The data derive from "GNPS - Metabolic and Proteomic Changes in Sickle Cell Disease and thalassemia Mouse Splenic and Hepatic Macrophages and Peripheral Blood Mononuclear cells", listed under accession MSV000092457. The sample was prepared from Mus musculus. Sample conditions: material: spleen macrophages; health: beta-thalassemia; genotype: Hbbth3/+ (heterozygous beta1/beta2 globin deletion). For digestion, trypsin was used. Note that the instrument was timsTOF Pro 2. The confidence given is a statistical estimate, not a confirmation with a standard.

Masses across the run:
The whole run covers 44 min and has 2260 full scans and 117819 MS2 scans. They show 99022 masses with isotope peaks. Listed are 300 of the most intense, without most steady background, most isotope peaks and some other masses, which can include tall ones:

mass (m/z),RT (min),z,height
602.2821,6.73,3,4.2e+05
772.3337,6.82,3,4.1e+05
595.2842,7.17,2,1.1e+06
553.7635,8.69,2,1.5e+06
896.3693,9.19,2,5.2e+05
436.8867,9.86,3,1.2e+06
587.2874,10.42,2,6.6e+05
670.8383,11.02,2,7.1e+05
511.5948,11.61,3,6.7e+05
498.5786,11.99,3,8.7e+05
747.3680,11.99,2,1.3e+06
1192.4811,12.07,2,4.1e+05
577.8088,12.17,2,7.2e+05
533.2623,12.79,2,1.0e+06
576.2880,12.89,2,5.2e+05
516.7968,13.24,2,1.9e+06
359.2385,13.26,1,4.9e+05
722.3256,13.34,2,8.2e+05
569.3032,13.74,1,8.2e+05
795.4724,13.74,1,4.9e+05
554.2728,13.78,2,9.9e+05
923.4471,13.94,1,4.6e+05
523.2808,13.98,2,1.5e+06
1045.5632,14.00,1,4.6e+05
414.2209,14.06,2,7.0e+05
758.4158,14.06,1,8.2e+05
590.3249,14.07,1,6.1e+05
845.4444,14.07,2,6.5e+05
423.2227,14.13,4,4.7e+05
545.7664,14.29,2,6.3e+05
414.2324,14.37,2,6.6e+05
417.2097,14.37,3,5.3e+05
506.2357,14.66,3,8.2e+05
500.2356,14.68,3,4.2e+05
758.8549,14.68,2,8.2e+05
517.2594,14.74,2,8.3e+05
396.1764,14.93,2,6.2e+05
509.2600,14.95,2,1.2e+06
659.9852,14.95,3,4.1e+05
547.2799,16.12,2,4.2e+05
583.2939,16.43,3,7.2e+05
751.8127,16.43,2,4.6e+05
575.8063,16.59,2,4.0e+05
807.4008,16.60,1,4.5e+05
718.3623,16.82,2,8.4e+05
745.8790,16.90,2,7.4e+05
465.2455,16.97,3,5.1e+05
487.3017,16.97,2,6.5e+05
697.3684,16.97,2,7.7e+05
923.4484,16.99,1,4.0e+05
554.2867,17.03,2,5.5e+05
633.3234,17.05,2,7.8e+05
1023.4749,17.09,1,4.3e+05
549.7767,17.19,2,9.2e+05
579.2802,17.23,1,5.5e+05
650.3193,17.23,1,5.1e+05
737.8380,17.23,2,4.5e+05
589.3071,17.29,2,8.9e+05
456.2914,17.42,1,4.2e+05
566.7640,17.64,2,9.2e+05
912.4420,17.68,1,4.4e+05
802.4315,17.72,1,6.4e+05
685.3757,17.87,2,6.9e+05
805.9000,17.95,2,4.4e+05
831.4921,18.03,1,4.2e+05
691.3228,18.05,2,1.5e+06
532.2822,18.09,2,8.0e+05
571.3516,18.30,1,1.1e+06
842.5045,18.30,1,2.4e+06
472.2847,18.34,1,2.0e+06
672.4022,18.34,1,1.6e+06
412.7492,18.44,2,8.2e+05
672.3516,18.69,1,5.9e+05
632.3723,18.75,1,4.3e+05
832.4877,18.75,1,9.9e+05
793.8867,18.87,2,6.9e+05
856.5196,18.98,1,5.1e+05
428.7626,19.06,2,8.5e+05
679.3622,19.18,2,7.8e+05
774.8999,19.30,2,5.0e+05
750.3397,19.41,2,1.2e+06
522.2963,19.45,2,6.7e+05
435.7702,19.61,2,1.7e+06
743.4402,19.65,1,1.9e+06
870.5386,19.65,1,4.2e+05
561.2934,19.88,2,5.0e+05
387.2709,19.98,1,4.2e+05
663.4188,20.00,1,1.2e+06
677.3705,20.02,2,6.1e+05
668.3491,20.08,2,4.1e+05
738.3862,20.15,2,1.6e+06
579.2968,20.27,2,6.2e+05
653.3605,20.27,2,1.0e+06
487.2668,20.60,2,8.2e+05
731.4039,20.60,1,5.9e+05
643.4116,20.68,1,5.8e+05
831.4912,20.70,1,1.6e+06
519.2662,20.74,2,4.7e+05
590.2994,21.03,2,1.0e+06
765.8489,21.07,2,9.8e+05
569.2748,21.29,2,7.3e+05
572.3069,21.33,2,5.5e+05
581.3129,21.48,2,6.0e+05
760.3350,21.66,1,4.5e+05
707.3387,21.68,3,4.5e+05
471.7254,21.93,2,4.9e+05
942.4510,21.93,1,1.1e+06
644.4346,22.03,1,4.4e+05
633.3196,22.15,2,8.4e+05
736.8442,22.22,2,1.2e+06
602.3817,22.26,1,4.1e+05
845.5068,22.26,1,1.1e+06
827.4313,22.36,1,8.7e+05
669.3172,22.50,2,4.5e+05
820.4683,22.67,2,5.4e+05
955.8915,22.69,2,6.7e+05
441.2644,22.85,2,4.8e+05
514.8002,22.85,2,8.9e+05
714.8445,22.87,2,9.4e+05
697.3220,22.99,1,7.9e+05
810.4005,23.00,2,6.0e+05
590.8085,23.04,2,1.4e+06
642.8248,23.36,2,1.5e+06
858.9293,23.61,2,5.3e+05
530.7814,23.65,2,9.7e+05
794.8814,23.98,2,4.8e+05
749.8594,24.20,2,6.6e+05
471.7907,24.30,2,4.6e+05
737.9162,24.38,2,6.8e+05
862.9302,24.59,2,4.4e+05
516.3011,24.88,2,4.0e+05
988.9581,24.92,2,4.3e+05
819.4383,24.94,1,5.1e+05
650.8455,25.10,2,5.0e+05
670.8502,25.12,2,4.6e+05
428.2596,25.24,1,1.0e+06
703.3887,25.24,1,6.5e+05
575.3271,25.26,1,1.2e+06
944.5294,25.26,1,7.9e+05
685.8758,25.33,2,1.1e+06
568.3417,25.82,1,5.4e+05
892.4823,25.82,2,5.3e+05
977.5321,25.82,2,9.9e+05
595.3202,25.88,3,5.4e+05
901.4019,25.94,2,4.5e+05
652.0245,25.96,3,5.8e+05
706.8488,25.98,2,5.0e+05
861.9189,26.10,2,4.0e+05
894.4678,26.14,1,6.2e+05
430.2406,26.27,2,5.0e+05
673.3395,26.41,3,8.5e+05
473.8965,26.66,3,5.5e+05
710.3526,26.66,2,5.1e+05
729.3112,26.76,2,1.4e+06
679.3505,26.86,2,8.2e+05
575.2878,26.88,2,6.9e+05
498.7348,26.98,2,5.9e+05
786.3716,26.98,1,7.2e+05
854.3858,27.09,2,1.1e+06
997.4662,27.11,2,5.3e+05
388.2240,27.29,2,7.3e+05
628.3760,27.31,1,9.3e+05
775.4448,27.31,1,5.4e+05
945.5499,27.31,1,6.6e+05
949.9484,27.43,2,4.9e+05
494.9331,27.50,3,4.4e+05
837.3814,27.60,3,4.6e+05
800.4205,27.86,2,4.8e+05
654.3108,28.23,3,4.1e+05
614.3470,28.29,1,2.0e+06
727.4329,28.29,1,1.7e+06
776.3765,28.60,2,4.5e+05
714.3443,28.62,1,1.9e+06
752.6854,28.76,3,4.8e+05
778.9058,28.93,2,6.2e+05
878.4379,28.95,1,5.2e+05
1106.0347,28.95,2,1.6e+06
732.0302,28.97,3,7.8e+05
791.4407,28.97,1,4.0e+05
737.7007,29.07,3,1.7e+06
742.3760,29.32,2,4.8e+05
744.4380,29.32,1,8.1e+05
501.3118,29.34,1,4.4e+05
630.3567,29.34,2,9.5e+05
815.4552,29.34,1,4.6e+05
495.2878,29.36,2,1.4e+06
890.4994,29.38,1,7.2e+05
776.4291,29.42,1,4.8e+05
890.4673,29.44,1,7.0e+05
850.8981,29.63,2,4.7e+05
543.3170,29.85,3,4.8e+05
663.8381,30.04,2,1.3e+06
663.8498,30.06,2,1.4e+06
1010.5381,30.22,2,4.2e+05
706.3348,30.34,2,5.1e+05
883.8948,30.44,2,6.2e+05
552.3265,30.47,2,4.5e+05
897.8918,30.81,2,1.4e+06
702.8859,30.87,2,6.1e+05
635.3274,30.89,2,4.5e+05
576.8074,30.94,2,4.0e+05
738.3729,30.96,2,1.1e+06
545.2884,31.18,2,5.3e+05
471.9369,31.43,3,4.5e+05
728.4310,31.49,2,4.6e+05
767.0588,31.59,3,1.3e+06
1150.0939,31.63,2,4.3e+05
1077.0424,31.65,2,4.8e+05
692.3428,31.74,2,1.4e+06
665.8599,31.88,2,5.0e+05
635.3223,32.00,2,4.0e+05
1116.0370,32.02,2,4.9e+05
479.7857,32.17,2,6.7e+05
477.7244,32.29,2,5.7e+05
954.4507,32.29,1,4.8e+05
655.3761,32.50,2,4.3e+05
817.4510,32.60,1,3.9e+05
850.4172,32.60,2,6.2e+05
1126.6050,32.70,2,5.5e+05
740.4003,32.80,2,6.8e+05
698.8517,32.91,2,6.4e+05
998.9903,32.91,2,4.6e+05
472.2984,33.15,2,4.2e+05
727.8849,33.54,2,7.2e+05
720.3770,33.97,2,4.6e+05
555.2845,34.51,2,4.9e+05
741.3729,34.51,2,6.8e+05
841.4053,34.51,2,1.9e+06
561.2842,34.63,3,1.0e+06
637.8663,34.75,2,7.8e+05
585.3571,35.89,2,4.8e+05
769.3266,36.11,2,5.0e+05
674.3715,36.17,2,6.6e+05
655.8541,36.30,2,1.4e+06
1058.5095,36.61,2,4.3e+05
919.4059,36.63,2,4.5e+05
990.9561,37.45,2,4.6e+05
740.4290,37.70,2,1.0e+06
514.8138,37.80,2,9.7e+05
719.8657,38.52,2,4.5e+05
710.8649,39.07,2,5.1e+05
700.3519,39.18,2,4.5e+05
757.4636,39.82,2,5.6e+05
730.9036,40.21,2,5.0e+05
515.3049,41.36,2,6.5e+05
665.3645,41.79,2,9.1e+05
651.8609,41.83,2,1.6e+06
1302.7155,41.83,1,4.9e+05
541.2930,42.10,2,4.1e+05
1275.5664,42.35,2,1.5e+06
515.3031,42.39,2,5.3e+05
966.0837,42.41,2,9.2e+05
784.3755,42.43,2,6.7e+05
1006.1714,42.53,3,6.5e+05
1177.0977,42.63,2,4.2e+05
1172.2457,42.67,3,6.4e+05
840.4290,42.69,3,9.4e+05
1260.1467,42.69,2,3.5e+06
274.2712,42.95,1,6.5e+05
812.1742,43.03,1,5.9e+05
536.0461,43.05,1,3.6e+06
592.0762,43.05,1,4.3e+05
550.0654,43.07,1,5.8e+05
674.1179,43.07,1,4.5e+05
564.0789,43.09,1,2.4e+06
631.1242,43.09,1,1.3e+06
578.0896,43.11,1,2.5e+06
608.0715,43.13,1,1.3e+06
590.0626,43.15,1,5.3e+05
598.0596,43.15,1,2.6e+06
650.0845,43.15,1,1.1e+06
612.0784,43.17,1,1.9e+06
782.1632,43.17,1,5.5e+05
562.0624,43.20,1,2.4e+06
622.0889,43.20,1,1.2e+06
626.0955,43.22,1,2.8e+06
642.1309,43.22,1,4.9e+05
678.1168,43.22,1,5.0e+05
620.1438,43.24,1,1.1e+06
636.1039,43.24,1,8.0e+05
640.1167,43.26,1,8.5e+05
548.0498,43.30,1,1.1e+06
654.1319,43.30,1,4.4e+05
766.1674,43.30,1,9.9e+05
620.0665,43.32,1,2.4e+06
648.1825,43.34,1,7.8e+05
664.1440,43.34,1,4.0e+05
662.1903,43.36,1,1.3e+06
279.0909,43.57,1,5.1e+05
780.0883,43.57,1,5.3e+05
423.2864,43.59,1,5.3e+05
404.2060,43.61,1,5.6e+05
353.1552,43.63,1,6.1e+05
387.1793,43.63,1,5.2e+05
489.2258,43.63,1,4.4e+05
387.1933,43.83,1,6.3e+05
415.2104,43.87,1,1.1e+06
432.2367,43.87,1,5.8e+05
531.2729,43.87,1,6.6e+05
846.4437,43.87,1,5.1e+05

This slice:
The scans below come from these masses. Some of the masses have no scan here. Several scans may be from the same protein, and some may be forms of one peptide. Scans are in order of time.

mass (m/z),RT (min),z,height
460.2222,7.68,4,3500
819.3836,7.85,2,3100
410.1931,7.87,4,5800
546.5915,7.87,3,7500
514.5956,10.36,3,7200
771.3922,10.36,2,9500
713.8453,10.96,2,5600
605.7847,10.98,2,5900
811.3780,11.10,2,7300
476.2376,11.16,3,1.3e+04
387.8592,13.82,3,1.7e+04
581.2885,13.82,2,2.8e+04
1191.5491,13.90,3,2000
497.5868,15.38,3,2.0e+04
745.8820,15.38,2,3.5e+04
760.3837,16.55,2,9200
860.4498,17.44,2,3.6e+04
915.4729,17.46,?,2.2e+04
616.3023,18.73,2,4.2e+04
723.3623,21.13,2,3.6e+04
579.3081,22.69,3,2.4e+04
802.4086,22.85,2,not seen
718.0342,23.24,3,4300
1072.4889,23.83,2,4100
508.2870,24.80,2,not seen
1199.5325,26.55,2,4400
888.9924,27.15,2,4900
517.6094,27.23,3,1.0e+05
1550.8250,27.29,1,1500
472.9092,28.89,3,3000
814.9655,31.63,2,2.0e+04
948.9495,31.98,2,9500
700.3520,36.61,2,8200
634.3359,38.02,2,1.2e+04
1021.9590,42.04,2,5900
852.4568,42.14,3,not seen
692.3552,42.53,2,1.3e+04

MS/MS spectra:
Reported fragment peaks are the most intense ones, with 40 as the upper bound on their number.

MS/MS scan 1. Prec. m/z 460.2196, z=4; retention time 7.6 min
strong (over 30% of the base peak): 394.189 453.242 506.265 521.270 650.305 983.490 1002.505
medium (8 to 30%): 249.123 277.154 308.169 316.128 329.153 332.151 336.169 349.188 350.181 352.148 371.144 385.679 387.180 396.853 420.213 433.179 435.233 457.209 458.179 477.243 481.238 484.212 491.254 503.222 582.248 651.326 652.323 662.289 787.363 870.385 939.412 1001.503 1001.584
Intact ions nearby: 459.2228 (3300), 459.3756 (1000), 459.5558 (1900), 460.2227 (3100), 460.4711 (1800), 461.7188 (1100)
Peptide: KEEDPHTTLHETASSR (prob. 90%)
Marked peaks: 650.305 [y6]; 394.189 [y7^2+]; 521.270 [y5]; 453.242 [int(HTTL)]; 983.490 [y9-H2O]; 349.188 [y3]; 787.363 [y7]; 396.853 [b10^3+]; 484.212 [b4-H2O]; 332.151 [y3-NH3]; 481.238 [int(TLHE)]; 420.213 [y4]; 1001.503 [y9]; 385.679 [y7-NH3^2+]; 582.248 [b5-NH3]; 387.180 [b3]

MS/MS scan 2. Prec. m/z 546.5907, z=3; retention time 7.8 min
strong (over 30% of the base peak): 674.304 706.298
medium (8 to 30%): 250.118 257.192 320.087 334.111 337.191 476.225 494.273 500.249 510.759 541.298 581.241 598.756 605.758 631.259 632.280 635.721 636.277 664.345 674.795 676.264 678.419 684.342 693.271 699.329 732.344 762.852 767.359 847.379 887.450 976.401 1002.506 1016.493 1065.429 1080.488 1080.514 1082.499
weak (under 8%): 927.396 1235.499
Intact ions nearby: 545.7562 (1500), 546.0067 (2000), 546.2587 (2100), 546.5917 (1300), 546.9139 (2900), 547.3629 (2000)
Peptide: IISEDEKKDEEM[Oxidation]R (prob. 90%)
Marked peaks: 706.298 [y11^2+]; 674.304 [y11-CH4SO^2+]; 631.259 [y5-CH4SO]; 762.852 [y12^2+]; 476.225 [y7^2+]; 887.450 [y7-CH4SO]; 1080.488 [y8]; 732.344 [b12^2+]; 1016.493 [y8-CH4SO]

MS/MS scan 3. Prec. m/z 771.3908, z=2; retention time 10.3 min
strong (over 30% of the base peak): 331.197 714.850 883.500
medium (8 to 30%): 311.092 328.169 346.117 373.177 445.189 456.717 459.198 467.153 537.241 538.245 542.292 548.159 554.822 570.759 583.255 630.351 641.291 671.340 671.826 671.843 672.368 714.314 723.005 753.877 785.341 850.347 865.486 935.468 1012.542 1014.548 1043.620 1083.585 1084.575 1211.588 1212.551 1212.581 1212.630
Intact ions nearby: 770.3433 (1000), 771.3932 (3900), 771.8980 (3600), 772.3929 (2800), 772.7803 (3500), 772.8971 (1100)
Peptide: LSEEAEPRPTTPSK (prob. 99%)
Marked peaks: 883.500 [y8]; 714.850 [y13^2+]; 331.197 [y3]; 1083.585 [y10]; 671.843 [y12^2+ 13C]; 630.351 [y6]; 671.340 [y12^2+]; 865.486 [y8-H2O]; 456.717 [b8^2+]; 1012.542 [y9]; 1212.630 [y11]; 542.292 [y10^2+]; 1211.588 [b11]

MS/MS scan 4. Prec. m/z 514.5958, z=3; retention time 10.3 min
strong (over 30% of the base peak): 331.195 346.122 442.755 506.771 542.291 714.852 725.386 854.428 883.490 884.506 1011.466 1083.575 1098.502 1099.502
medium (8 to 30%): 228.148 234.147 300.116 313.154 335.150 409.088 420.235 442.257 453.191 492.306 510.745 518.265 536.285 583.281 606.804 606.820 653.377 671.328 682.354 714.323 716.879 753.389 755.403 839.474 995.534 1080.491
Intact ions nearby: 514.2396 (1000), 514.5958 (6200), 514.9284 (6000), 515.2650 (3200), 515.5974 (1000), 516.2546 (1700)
Same neutral mass as scan 3, in a different charge state and at about the same time. Recurring here: scan 3's y3, y8, y10, y10^2+, y12^2+ and y13^2+.
Peptide: LSEEAEPRPTTPSK (prob. 99%)
Marked peaks: 331.195 [y3]; 883.490 [y8]; 714.852 [y13^2+]; 542.291 [y10^2+]; 1083.575 [y10]; 346.122 [int(SEE)]; 506.771 [y9^2+]; 442.257 [y8^2+]; 671.328 [y12^2+]; 234.147 [y2]; 606.820 [y11^2+]; 995.534 [y9-NH3]

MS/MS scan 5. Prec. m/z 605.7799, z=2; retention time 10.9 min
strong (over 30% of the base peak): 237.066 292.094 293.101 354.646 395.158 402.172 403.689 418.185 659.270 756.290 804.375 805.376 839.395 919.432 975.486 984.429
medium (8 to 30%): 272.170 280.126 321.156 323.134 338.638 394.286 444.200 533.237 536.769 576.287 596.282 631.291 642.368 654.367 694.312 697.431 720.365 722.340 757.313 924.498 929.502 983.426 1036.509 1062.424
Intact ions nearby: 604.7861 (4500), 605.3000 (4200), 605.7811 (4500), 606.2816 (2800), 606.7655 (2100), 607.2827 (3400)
Peptide: LNGGLGTSM[Oxidation]GC[Carbamidomethyl]K (prob. 60%)
Marked peaks: 919.432 [y10-CH4SO]; 756.290 [y7]; 984.429 [y10 13C]; 983.426 [y10]

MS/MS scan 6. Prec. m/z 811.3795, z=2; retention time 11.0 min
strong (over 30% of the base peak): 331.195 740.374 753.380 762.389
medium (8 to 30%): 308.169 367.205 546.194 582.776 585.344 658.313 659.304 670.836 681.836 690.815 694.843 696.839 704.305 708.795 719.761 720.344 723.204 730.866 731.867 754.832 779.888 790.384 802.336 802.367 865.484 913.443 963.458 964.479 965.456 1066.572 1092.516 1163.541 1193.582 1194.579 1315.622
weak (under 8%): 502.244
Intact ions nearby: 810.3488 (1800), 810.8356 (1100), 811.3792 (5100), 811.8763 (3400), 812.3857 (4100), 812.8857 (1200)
Relative to scan 3, this peptide measures about 79.98 Da heavier. Recurring here: scan 3's y3. Moved by the same mass, divided by the ion's charge: scan 3's y8 to 963.458, y9 to 1092.516, y10 to 1163.541, y13^2+ to 754.832.
Peptide: LSEEAEPRPTT[Phospho]PSK (prob. 80%); LSEEAEPRPT[Phospho]TPSK (prob. 5%)
The doubt is over which residue is modified.
Marked peaks (best match): 762.389 [p-H3PO4^2+]; 331.195 [y3]; 865.484 [y8-H3PO4]; 963.458 [y8]; 1163.541 [y10]; 1193.582 [b11-H3PO4]; 802.367 [p-H2O^2+]; 1092.516 [y9]; 754.832 [y13^2+]

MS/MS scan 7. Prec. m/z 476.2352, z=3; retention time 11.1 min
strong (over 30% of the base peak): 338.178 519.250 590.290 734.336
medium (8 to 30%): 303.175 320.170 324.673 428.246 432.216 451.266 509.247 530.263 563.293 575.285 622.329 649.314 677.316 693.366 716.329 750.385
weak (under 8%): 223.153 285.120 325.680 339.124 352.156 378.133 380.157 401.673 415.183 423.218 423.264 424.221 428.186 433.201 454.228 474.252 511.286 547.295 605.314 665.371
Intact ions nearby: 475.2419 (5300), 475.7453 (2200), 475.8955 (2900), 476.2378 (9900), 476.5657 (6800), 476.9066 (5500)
Peptide: SLHINGAGSASEQR (prob. 99%)
Marked peaks: 519.250 [y4]; 734.336 [y7]; 590.290 [y5]; 338.178 [b3]; 622.329 [b6]; 303.175 [y2]; 451.266 [b4]; 693.366 [b7]; 750.385 [b8]; 677.316 [y6]; 716.329 [y7-H2O]; 432.216 [y3]; 320.170 [b3-H2O]; 665.371 [a7]; 547.295 [b5-H2O]; 415.183 [y3-NH3]; 605.314 [b6-NH3]

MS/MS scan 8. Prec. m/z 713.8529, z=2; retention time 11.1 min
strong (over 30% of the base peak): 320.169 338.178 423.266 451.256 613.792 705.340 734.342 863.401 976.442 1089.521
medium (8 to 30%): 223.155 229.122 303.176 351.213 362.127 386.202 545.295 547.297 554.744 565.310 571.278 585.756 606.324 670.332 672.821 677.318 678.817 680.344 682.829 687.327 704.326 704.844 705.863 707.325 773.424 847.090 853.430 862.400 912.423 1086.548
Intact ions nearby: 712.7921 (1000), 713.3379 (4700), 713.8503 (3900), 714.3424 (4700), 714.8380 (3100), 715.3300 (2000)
Same neutral mass as scan 7, in a different charge state and at about the same time. The peaks in common include scan 7's b3, b4, y2, y6 and y7.
Peptide: SLHINGAGSASEQR (prob. 99%)
Marked peaks: 976.442 [y10]; 1089.521 [y11]; 338.178 [b3]; 613.792 [y12^2+]; 320.169 [b3-H2O]; 451.256 [b4]; 705.340 [p-NH3^2+]; 423.266 [a4]; 734.342 [y7]; 862.400 [y9]; 565.310 [b5]; 303.176 [y2]; 547.297 [b5-H2O]; 670.332 [y13^2+]; 677.318 [y6]; 704.844 [p-H2O^2+]

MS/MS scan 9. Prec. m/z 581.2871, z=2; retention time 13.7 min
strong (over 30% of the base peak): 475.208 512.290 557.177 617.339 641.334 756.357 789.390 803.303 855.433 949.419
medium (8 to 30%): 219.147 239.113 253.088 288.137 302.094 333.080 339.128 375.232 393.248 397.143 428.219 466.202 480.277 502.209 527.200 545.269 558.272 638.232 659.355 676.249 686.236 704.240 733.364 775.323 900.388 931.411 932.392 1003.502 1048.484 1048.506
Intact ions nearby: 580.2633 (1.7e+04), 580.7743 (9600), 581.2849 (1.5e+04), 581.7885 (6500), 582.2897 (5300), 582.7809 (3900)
Peptide: LVC[Carbamidomethyl]GDHSFVK (prob. 99%)
Marked peaks: 949.419 [y8]; 617.339 [y5]; 475.208 [y8^2+]; 789.390 [y7]; 393.248 [y3]; 466.202 [y8-H2O^2+]; 931.411 [y8-H2O]; 397.143 [int(GDHS)]; 480.277 [y4]; 932.392 [y8-NH3]; 1048.484 [y9]

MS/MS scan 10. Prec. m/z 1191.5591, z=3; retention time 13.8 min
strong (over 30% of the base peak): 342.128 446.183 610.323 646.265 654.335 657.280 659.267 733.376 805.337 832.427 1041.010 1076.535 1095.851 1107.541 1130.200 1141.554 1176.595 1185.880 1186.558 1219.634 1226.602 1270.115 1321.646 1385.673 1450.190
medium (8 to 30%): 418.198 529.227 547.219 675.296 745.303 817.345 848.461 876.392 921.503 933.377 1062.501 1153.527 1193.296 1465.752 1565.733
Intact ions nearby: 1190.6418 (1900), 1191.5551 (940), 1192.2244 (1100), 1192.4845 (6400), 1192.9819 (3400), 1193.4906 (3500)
Peptide: GETSATQEETSTAQAGTSTAQAGTSTAQAGTSTAQKR (prob. 90%)
Marked peaks: 657.280 [b7-H2O]; 1185.880 [p-NH3^3+]; 446.183 [b5]; 1076.535 [y23^2+]; 1226.602 [y26^2+]; 1219.634 [y12]; 1270.115 [y27^2+]; 610.323 [y12^2+]; 1095.851 [y34^3+]; 832.427 [y17^2+]; 1041.010 [y22^2+]; 675.296 [b7]; 529.227 [b6-H2O]; 848.461 [y8]; 933.377 [b9]

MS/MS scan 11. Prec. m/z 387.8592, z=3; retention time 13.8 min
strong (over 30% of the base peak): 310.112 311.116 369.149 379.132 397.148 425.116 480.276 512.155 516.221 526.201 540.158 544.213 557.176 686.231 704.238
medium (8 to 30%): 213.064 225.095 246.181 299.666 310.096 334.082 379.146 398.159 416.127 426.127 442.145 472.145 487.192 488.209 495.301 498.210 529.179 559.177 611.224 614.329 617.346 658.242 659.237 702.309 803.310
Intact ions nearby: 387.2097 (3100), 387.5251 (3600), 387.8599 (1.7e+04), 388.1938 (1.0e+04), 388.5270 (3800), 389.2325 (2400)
Peptide: LVC[Carbamidomethyl]GDHSFVK (prob. 90%)
Marked peaks: 480.276 [y4]; 246.181 [y2]; 617.346 [y5]

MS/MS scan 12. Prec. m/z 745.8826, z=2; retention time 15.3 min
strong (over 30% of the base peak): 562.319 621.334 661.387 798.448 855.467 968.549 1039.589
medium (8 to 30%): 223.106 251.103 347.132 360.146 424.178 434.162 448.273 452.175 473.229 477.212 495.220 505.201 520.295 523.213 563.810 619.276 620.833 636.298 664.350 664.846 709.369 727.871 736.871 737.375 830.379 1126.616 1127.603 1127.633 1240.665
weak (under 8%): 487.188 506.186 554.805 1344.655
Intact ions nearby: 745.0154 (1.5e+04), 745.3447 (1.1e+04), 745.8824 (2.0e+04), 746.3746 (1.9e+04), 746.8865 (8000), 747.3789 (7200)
Peptide: YSNSALGHVNSTIK (prob. 99%)
Marked peaks: 855.467 [y8]; 968.549 [y9]; 661.387 [y6]; 562.319 [y5]; 1039.589 [y10]; 621.334 [y12^2+ 13C]; 798.448 [y7]; 737.375 [p-NH3^2+]; 620.833 [y12^2+]; 664.846 [y13^2+ 13C]; 736.871 [p-H2O^2+]; 448.273 [y4]; 664.350 [y13^2+]; 830.379 [b8]; 505.201 [b5-H2O]; 495.220 [a5]; 523.213 [b5]; 251.103 [b2]; 434.162 [b4-H2O]; 1126.616 [y11]; 563.810 [y11^2+]; 520.295 [y10^2+]; 1240.665 [y12]; 347.132 [b3-H2O]; 452.175 [b4]; 619.276 [b6-NH3]; 223.106 [a2]; 636.298 [b6]; 554.805 [y11-H2O^2+]; 1344.655 [b13]; 506.186 [b5-NH3]

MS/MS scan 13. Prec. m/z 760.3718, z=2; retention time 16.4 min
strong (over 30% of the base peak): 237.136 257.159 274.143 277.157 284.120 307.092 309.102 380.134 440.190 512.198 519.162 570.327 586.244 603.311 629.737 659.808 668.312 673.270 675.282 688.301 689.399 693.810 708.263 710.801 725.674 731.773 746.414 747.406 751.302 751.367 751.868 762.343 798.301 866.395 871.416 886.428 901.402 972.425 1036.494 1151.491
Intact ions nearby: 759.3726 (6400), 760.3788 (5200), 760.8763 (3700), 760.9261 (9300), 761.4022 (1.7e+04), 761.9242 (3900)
Peptide: QGAEAESTGGSSLGLR (prob. 90%)
Marked peaks: 689.399 [y7]; 746.414 [y8]; 751.868 [p-NH3^2+]; 751.367 [p-H2O^2+]; 586.244 [b6]; 673.270 [b7]

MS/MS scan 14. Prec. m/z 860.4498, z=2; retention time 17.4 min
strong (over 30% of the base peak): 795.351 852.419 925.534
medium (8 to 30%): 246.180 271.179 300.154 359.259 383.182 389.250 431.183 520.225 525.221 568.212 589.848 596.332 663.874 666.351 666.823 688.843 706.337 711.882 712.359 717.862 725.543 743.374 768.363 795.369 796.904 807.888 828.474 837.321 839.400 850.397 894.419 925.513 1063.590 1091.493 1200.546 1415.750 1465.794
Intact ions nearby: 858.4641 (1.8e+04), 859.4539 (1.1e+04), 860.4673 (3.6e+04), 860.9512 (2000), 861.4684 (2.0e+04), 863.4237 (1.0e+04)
Peptide: AVEETQHPPTIQEIK (prob. 60%)
Marked peaks: 925.534 [y8]; 300.154 [b3]; 795.369 [b7]; 828.474 [y7]

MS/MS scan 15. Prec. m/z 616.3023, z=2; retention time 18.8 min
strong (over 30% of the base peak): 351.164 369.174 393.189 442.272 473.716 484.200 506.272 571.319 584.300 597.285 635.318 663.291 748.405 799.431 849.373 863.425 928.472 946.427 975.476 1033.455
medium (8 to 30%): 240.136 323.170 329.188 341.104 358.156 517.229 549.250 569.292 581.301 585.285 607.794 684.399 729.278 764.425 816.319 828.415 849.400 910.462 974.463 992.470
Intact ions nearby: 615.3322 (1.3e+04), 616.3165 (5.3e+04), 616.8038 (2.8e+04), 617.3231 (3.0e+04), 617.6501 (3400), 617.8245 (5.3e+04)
Peptide: [Gln->pyro-Glu]-QKEDLELAM[Oxidation]R (prob. 99%)
Marked peaks: 442.272 [y4-CH4SO]; 369.174 [b3]; 506.272 [y4]; 584.300 [p-CH4SO^2+]; 799.431 [y7-CH4SO]; 597.285 [b5]; 635.318 [y5]; 571.319 [y5-CH4SO]; 484.200 [b4]; 863.425 [y7]; 748.405 [y6]; 351.164 [b3-H2O]; 928.472 [y8-CH4SO]; 393.189 [y3]; 684.399 [y6-CH4SO]; 240.136 [b2]; 992.470 [y8]; 569.292 [a5]; 607.794 [p-NH3^2+]; 910.462 [b8]; 974.463 [y8-H2O]

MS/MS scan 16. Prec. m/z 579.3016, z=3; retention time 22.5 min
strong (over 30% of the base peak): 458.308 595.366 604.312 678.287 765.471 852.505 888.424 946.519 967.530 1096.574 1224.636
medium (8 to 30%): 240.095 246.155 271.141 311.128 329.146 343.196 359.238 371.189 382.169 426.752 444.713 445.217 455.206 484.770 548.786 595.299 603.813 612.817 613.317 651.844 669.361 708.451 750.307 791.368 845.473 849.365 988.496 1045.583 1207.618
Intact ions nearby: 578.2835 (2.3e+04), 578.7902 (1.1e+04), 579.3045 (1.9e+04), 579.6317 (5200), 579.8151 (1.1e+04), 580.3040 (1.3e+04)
Peptide: GARMLWELAIDFSAR (prob. 45%); SSNLNRHLRSHTGEK (prob. 15%)
Different peptides fit this precursor.
Marked peaks (best match): 604.312 [y10^2+]; 651.844 [y11-H2O^2+]; 246.155 [y2]; 1207.618 [y10]; 595.299 [y10-H2O^2+]
Apparently also in the isolation window: AAAGELQEDSGLHVLAR (3+), giving 271.141 [b4]; 359.238 [y3]; 458.308 [y4]; 595.366 [y5]; 708.451 [y6]; 765.471 [y7]; 852.505 [y8]; 967.530 [y9]; 1096.574 [y10]; 1224.636 [y11]

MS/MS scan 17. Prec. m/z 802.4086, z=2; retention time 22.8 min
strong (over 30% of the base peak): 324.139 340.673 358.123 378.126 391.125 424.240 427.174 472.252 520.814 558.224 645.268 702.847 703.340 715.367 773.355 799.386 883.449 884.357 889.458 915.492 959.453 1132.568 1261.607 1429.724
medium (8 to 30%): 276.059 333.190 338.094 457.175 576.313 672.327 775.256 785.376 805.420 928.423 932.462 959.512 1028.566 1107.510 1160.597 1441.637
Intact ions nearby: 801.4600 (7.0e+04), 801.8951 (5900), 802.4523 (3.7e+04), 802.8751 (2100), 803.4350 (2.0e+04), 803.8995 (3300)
Peptide: SLC[Carbamidomethyl]SQLLSKDPAER (prob. 90%)
Marked peaks: 472.252 [y4]; 915.492 [y8]; 1132.568 [b10]; 558.224 [b5-H2O]; 889.458 [b8]; 715.367 [y6]; 1429.724 [b13]; 785.376 [b7-NH3]; 1028.566 [y9]

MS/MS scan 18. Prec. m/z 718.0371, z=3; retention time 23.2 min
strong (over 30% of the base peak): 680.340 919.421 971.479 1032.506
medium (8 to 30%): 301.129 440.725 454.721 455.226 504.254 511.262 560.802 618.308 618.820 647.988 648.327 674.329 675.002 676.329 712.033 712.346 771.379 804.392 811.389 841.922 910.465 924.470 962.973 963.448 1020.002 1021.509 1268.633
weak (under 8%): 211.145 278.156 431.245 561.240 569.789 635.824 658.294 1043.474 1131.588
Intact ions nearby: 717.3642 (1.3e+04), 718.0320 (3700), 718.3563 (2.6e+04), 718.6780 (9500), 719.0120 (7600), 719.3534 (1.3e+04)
Peptide: IPPYHYIHVLDQNSNVSR (prob. 99%)
Marked peaks: 971.479 [y16^2+]; 680.340 [y17^3+]; 919.421 [y8]; 1032.506 [y9]; 804.392 [y7]; 1020.002 [y17^2+]; 648.327 [y16^3+ 13C]; 1021.509 [b8]; 1268.633 [y11]; 511.262 [b8^2+]; 962.973 [y16-NH3^2+]; 771.379 [b6]; 560.802 [b9^2+]; 811.389 [int(PYHYIH)]; 676.329 [y6]; 647.988 [y16^3+]; 301.129 [int(YH)]; 712.033 [p-H2O^3+]; 674.329 [int(PYHYI)]; 658.294 [int(PPYHY)]; 561.240 [int(PYHY)]; 211.145 [b2]; 1131.588 [y10]

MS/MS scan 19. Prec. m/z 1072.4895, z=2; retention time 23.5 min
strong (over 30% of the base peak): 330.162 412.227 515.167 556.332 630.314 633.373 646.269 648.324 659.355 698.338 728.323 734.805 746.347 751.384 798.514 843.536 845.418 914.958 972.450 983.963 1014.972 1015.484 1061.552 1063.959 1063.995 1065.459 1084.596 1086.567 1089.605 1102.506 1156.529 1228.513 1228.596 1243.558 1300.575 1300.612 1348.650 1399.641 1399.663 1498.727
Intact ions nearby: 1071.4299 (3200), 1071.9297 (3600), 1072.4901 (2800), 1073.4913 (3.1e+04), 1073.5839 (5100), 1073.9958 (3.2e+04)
Peptide: DGSGSIEVVGSGQWHNINC[Carbamidomethyl]K (prob. 90%)
Marked peaks: 1399.663 [y12]; 648.324 [y5]; 1063.995 [p-NH3^2+]; 1014.972 [y19^2+]; 646.269 [b7]; 1156.529 [y9]; 1300.575 [y11]; 1243.558 [y10]; 1498.727 [y13]

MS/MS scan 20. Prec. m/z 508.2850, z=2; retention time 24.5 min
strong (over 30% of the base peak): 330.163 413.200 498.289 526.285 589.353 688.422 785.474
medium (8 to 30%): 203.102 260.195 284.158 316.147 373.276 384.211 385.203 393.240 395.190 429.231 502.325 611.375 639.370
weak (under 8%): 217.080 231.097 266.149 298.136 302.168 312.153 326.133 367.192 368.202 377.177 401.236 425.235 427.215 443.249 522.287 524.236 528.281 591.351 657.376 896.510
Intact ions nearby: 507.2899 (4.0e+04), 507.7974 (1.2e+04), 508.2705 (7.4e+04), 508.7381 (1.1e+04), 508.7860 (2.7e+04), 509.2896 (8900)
Peptide: TEPVETVLK (prob. 65%)
Marked peaks: 785.474 [y7]; 589.353 [y5]; 688.422 [y6]; 526.285 [int(PVETV)]; 330.163 [int(VET)]; 393.240 [y7^2+]; 260.195 [y2]; 429.231 [int(VETV)]; 639.370 [int(PVETVL)]; 203.102 [a2]; 312.153 [int(VET-H2O)]; 427.215 [b4]; 231.097 [b2]; 443.249 [int(ETVL)]; 896.510 [y8-H2O]

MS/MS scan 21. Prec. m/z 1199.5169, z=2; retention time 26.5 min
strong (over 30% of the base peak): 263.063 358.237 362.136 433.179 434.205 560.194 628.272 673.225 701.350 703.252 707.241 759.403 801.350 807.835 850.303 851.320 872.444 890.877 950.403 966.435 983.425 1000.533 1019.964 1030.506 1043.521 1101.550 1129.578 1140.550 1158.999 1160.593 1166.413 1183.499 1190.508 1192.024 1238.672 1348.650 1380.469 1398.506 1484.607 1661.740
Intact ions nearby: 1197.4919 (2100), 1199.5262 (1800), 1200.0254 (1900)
Peptide: DM[Oxidation]VAQC[Carbamidomethyl]ESNMSELQQLQNEK (prob. 90%)
Marked peaks: 1190.508 [p-H2O^2+]; 759.403 [y6]; 850.303 [b7]; 703.252 [b6-H2O]; 1129.578 [y9]; 433.179 [b4]; 983.425 [y16^2+]; 362.136 [b3]; 1380.469 [b12-H2O]; 1398.506 [b12]; 1000.533 [y8]

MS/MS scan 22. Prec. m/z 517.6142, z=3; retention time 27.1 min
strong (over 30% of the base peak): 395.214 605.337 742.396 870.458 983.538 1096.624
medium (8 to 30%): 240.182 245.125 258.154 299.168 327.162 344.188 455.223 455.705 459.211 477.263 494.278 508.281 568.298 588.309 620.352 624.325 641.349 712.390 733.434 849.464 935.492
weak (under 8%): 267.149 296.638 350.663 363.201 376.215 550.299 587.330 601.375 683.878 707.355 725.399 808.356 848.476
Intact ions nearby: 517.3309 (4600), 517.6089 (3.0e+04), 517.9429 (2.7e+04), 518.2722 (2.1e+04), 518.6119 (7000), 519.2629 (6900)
Peptide: PSAAQLLQHPFVSR (prob. 99%)
Marked peaks: 605.337 [y5]; 742.396 [y6]; 983.538 [y8]; 870.458 [y7]; 1096.624 [y9]; 568.298 [b6]; 327.162 [b4]; 299.168 [a4]; 588.309 [y5-NH3]; 455.223 [b5]; 508.281 [y4]; 344.188 [y3-NH3]; 245.125 [y2-NH3]; 683.878 [y12^2+]; 550.299 [b6-H2O]; 587.330 [y5-H2O]

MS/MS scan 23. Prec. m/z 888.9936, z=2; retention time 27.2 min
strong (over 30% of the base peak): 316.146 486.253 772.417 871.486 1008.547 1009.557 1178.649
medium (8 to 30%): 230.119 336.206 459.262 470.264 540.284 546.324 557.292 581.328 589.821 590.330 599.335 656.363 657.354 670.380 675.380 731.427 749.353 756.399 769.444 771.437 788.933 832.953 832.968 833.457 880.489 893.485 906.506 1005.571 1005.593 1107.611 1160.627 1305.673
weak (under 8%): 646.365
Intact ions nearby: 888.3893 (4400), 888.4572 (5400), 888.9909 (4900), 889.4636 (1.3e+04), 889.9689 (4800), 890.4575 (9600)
Peptide: ISDLGLAVHVPEGQTIK (prob. 99%)
Marked peaks: 772.417 [y7]; 486.253 [b5]; 871.486 [y8]; 316.146 [b3]; 1009.557 [y9 13C]; 1008.547 [y9]; 1178.649 [y11]; 1107.611 [y10]; 1005.571 [b10]; 906.506 [b9]; 670.380 [b7]; 731.427 [y14^2+]; 599.335 [b6]; 657.354 [y6-H2O]; 880.489 [p-NH3^2+]; 546.324 [y5]; 769.444 [b8]; 589.821 [y11^2+]; 581.328 [b6-H2O]; 1160.627 [y11-H2O]; 788.933 [y15^2+]; 646.365 [y12^2+]

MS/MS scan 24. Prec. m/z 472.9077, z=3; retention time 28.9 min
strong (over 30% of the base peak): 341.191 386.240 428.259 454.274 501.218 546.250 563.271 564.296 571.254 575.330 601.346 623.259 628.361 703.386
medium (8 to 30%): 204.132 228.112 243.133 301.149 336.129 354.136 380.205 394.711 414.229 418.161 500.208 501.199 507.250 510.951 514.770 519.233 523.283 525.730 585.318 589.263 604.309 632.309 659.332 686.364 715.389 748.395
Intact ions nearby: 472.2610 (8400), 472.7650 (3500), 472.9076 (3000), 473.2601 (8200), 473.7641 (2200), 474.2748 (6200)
Peptide: QM[Oxidation]LEALNFLHGK (prob. 90%)
Marked peaks: 341.191 [y3]; 454.274 [y4]; 601.346 [y5]; 571.254 [b5-H2O]; 500.208 [b4-H2O]; 501.199 [b4-NH3]; 589.263 [b5]; 715.389 [y6]; 204.132 [y2]; 514.770 [y9^2+]

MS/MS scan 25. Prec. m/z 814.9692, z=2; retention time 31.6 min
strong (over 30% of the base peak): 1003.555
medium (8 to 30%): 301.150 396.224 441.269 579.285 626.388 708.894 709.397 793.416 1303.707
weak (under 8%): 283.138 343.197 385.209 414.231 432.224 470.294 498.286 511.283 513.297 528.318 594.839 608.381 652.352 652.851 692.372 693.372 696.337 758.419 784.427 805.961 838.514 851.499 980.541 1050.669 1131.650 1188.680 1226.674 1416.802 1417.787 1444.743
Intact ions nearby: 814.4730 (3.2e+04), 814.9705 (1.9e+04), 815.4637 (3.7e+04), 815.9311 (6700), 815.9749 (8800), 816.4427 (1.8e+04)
Peptide: WLIRGPLEYVPSAK (prob. 40%)
Marked peaks: 1003.555 [y9]; 793.416 [y7]; 626.388 [b5]; 385.209 [y4-NH3]; 805.961 [p-H2O^2+]

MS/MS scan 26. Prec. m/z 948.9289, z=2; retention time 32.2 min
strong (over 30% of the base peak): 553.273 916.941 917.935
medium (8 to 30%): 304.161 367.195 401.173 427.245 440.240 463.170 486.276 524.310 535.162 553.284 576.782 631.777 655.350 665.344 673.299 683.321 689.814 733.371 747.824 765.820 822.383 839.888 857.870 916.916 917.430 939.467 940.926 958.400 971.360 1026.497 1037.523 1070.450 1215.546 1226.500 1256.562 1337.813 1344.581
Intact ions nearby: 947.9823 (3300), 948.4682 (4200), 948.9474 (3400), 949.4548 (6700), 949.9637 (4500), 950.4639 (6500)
Peptide: [Glu->pyro-Glu]-EAALWEM[Oxidation]EEHQLQER (prob. 40%)
Marked peaks: 553.273 [b5]; 367.195 [b4]; 822.383 [y12^2+]; 939.467 [y7]; 765.820 [y11^2+]; 1215.546 [y9]; 1344.581 [y10]; 958.400 [b8]; 655.350 [y5-H2O]; 304.161 [y2]

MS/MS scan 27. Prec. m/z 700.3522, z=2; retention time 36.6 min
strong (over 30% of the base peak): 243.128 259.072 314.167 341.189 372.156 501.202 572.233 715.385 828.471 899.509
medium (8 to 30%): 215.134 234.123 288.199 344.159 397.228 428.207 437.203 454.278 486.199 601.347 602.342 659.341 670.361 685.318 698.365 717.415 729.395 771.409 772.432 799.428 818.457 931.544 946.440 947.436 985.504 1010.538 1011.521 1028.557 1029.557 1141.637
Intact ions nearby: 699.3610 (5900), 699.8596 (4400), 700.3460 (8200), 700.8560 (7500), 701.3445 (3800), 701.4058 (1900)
Compared with scan 24, the neutral mass is about 17.01 Da lighter. The peaks in common include that scan's y3, y4, y5 and y6.
Peptide: [Gln->pyro-Glu]-QM[Oxidation]LEALNFLHGK (prob. 99%)
Marked peaks: 715.385 [y6]; 899.509 [y8]; 372.156 [b3]; 501.202 [b4]; 828.471 [y7]; 341.189 [y3]; 572.233 [b5]; 259.072 [b2]; 454.278 [y4]; 1141.637 [y10]; 1029.557 [y9 13C]; 1028.557 [y9]; 601.347 [y5]; 344.159 [a3]; 1010.538 [y9-H2O]; 685.318 [b6]; 437.203 [b4-CH4SO]; 947.436 [b8 13C]; 946.440 [b8]; 1011.521 [y9-NH3]; 698.365 [y6-NH3]

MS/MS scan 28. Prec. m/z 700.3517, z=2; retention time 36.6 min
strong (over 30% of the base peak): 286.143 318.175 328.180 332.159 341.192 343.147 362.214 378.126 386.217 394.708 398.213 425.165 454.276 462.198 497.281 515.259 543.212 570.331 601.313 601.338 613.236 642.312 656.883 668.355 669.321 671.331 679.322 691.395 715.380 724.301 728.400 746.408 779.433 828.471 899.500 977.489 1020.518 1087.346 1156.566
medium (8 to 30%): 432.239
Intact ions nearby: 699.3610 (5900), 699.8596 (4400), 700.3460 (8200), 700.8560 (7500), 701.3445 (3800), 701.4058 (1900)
Same precursor as scan 27 and at about the same time. Recurring here: scan 27's y3, y4, y5, y6, y7 and y8.
Peptide: [Gln->pyro-Glu]-QM[Oxidation]LEALNFLHGK (prob. 99%)
Marked peaks: 715.380 [y6]; 828.471 [y7]; 341.192 [y3]; 454.276 [y4]; 668.355 [p-CH4SO^2+]; 601.338 [y5]; 899.500 [y8]; 398.213 [int(FLH)]

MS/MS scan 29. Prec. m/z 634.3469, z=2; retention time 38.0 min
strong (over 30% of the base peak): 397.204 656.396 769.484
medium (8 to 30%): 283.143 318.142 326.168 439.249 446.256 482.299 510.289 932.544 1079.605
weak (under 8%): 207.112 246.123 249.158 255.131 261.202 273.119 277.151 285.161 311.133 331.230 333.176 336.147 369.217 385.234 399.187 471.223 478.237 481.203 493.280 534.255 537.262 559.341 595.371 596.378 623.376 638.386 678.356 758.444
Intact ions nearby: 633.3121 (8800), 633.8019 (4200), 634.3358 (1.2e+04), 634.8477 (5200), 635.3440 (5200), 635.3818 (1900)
Peptide: TSFYLPLDAIK (prob. 99%)
Marked peaks: 656.396 [y6]; 769.484 [y7]; 397.204 [int(PLDA)]; 932.544 [y8]; 326.168 [int(PLD)]; 510.289 [int(PLDAI)]; 439.249 [int(LPLD)]; 446.256 [y4]; 1079.605 [y9]; 318.142 [b3-H2O]; 559.341 [y5]; 277.151 [int(YL)]; 336.147 [b3]; 249.158 [int(YL-CO)]; 481.203 [b4-H2O]; 638.386 [y6-H2O]; 385.234 [y7^2+]; 331.230 [y3]

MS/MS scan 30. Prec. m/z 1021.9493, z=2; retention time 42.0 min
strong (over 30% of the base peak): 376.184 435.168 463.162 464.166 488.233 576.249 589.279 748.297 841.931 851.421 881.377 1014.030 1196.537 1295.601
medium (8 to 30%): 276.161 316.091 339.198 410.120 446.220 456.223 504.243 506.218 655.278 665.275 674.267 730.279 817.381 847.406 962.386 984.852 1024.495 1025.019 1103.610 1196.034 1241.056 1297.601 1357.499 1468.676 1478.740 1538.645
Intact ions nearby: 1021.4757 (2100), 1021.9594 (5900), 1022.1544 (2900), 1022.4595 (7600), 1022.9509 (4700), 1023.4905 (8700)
Peptide: C[Pyro-carbamidomethyl]TAFLDGVSEYEVTPDEK (prob. 35%)
Marked peaks: 1196.537 [y10]; 576.249 [b5]; 435.168 [a4]; 589.279 [y5]; 488.233 [y4]; 748.297 [b7]; 463.162 [b4]; 1295.601 [y11]; 376.184 [int(FLD)]; 730.279 [b7-H2O]; 316.091 [b3]; 817.381 [y7]

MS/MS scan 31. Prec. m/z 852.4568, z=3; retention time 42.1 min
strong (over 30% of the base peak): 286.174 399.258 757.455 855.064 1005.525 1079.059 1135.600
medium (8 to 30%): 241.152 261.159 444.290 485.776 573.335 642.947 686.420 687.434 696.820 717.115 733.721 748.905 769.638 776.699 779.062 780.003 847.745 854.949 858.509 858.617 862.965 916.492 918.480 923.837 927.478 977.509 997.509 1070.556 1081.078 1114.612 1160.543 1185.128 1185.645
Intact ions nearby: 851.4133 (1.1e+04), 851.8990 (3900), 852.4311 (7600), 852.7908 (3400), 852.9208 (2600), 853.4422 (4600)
Peptide: SVVLFGVETHVC[Carbamidomethyl]IQQTALELVGR (prob. 99%)
Marked peaks: 1079.059 [y19^2+]; 1005.525 [y18^2+]; 1135.600 [y20^2+]; 399.258 [b4]; 286.174 [b3]; 757.455 [y7]; 573.335 [y5]; 444.290 [y4]; 858.509 [y8]; 862.965 [y15^2+]; 1185.128 [y21^2+]; 918.480 [y16-H2O^2+]; 686.420 [y6]; 927.478 [y16^2+]; 1070.556 [y19-NH3^2+]; 1114.612 [y10]; 261.159 [int(LF)]

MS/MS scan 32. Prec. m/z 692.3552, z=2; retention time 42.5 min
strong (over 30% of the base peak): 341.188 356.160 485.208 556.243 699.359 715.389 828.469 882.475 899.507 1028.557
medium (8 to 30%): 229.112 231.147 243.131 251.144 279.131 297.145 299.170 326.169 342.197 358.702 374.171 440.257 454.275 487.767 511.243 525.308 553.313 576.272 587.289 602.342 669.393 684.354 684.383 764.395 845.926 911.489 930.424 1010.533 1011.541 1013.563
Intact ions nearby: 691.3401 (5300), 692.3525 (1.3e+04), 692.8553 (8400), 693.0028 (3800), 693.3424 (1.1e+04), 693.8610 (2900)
Compared with scan 28, the neutral mass is about 15.99 Da lighter. Shared peaks include scan 28's y3, y4, y6, y7 and y8.
Peptide: [Gln->pyro-Glu]-QMLEALNFLHGK (prob. 99%)
Marked peaks: 356.160 [b3]; 715.389 [y6]; 899.507 [y8]; 341.188 [y3]; 485.208 [b4]; 1028.557 [y9]; 828.469 [y7]; 556.243 [b5]; 882.475 [y8-NH3]; 1011.541 [y9-NH3]; 243.131 [int(LE)]; 454.275 [y4]; 930.424 [b8]; 374.171 [int(MLE)]; 1010.533 [y9-H2O]; 299.170 [int(ALN)]

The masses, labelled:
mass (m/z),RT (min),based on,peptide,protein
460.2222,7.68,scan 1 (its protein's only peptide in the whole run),KEEDPHTTLHETASSR,Plpp1 (rests on one peptide)
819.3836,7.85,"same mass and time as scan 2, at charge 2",IISEDEKKDEEM[Oxidation]R,Stk10
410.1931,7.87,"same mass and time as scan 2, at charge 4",IISEDEKKDEEM[Oxidation]R,Stk10
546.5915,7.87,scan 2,IISEDEKKDEEM[Oxidation]R,Stk10
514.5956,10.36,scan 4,LSEEAEPRPTTPSK,Stk10
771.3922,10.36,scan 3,LSEEAEPRPTTPSK,Stk10
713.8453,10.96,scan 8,SLHINGAGSASEQR,Stk10
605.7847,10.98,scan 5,LNGGLGTSM[Oxidation]GC[Carbamidomethyl]K (uncertain),"Ugp2, if the peptide is right"
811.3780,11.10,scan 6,LSEEAEPRPTT[Phospho]PSK (site uncertain),Stk10
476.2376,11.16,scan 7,SLHINGAGSASEQR,Stk10
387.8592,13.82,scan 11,LVC[Carbamidomethyl]GDHSFVK,Ifi211 (or a close relative)
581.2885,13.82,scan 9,LVC[Carbamidomethyl]GDHSFVK,Ifi211 (or a close relative)
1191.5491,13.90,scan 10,GETSATQEETSTAQAGTSTAQAGTSTAQAGTSTAQKR,Ifi211
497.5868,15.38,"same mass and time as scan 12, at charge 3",YSNSALGHVNSTIK,Rtn4
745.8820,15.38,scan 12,YSNSALGHVNSTIK,Rtn4
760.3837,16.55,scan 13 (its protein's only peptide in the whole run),QGAEAESTGGSSLGLR,Ptpn22 (rests on one peptide)
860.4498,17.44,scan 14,AVEETQHPPTIQEIK (uncertain),"Rassf5, if the peptide is right"
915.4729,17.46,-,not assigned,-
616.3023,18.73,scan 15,[Gln->pyro-Glu]-QKEDLELAM[Oxidation]R,Stk10
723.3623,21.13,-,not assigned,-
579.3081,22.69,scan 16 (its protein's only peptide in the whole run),GARMLWELAIDFSAR (only a guess),"Trank1, if the peptide is right (rests on one peptide)"
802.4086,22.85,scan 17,SLC[Carbamidomethyl]SQLLSKDPAER,Grk6
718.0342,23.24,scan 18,IPPYHYIHVLDQNSNVSR,Mvp
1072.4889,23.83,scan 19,DGSGSIEVVGSGQWHNINC[Carbamidomethyl]K,Ifi211 (or a close relative)
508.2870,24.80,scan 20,TEPVETVLK (uncertain),"Ptgr3, if the peptide is right"
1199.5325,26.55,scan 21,DM[Oxidation]VAQC[Carbamidomethyl]ESNMSELQQLQNEK,Stk10
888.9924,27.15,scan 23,ISDLGLAVHVPEGQTIK,Grk6
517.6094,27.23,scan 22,PSAAQLLQHPFVSR,Stk10
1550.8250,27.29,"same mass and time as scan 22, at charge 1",PSAAQLLQHPFVSR,Stk10
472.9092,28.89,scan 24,QM[Oxidation]LEALNFLHGK,Stk10
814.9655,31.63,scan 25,WLIRGPLEYVPSAK (only a guess),"Mvp, if the peptide is right"
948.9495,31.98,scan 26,[Glu->pyro-Glu]-EAALWEM[Oxidation]EEHQLQER (only a guess),"Stk10, if the peptide is right"
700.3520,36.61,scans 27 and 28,[Gln->pyro-Glu]-QM[Oxidation]LEALNFLHGK,Stk10
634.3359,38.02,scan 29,TSFYLPLDAIK,Rassf5
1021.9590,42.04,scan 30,C[Pyro-carbamidomethyl]TAFLDGVSEYEVTPDEK (only a guess),"Grk6, if the peptide is right"
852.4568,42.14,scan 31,SVVLFGVETHVC[Carbamidomethyl]IQQTALELVGR,Isoc1
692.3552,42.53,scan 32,[Gln->pyro-Glu]-QMLEALNFLHGK,Stk10

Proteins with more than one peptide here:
- Scans 2, 3, 4, 6, 7, 8, 15, 21, 22, 24, 27, 28 and 32: 7 peptides of Serine/threonine-protein kinase 10 (Stk10, O55098). These scans cover residues 140-151, 283-296, 546-558, 701-710, 823-836, 867-886 and 940-953 of its 966 residues. Scan 26 may belong here too.
- Scans 9, 10, 11 and 19: 3 peptides of Interferon-activable protein 211 (Ifi211, P0DOV1). These scans cover residues 120-156, 362-381 and 402-411 of its 425 residues. 2 of the peptides could also come from a close relative.
- Scans 17 and 23: 2 peptides of G protein-coupled receptor kinase 6 (Grk6, O70293). These scans cover residues 327-343 and 418-431 of its 576 residues. Scan 30 may belong here too.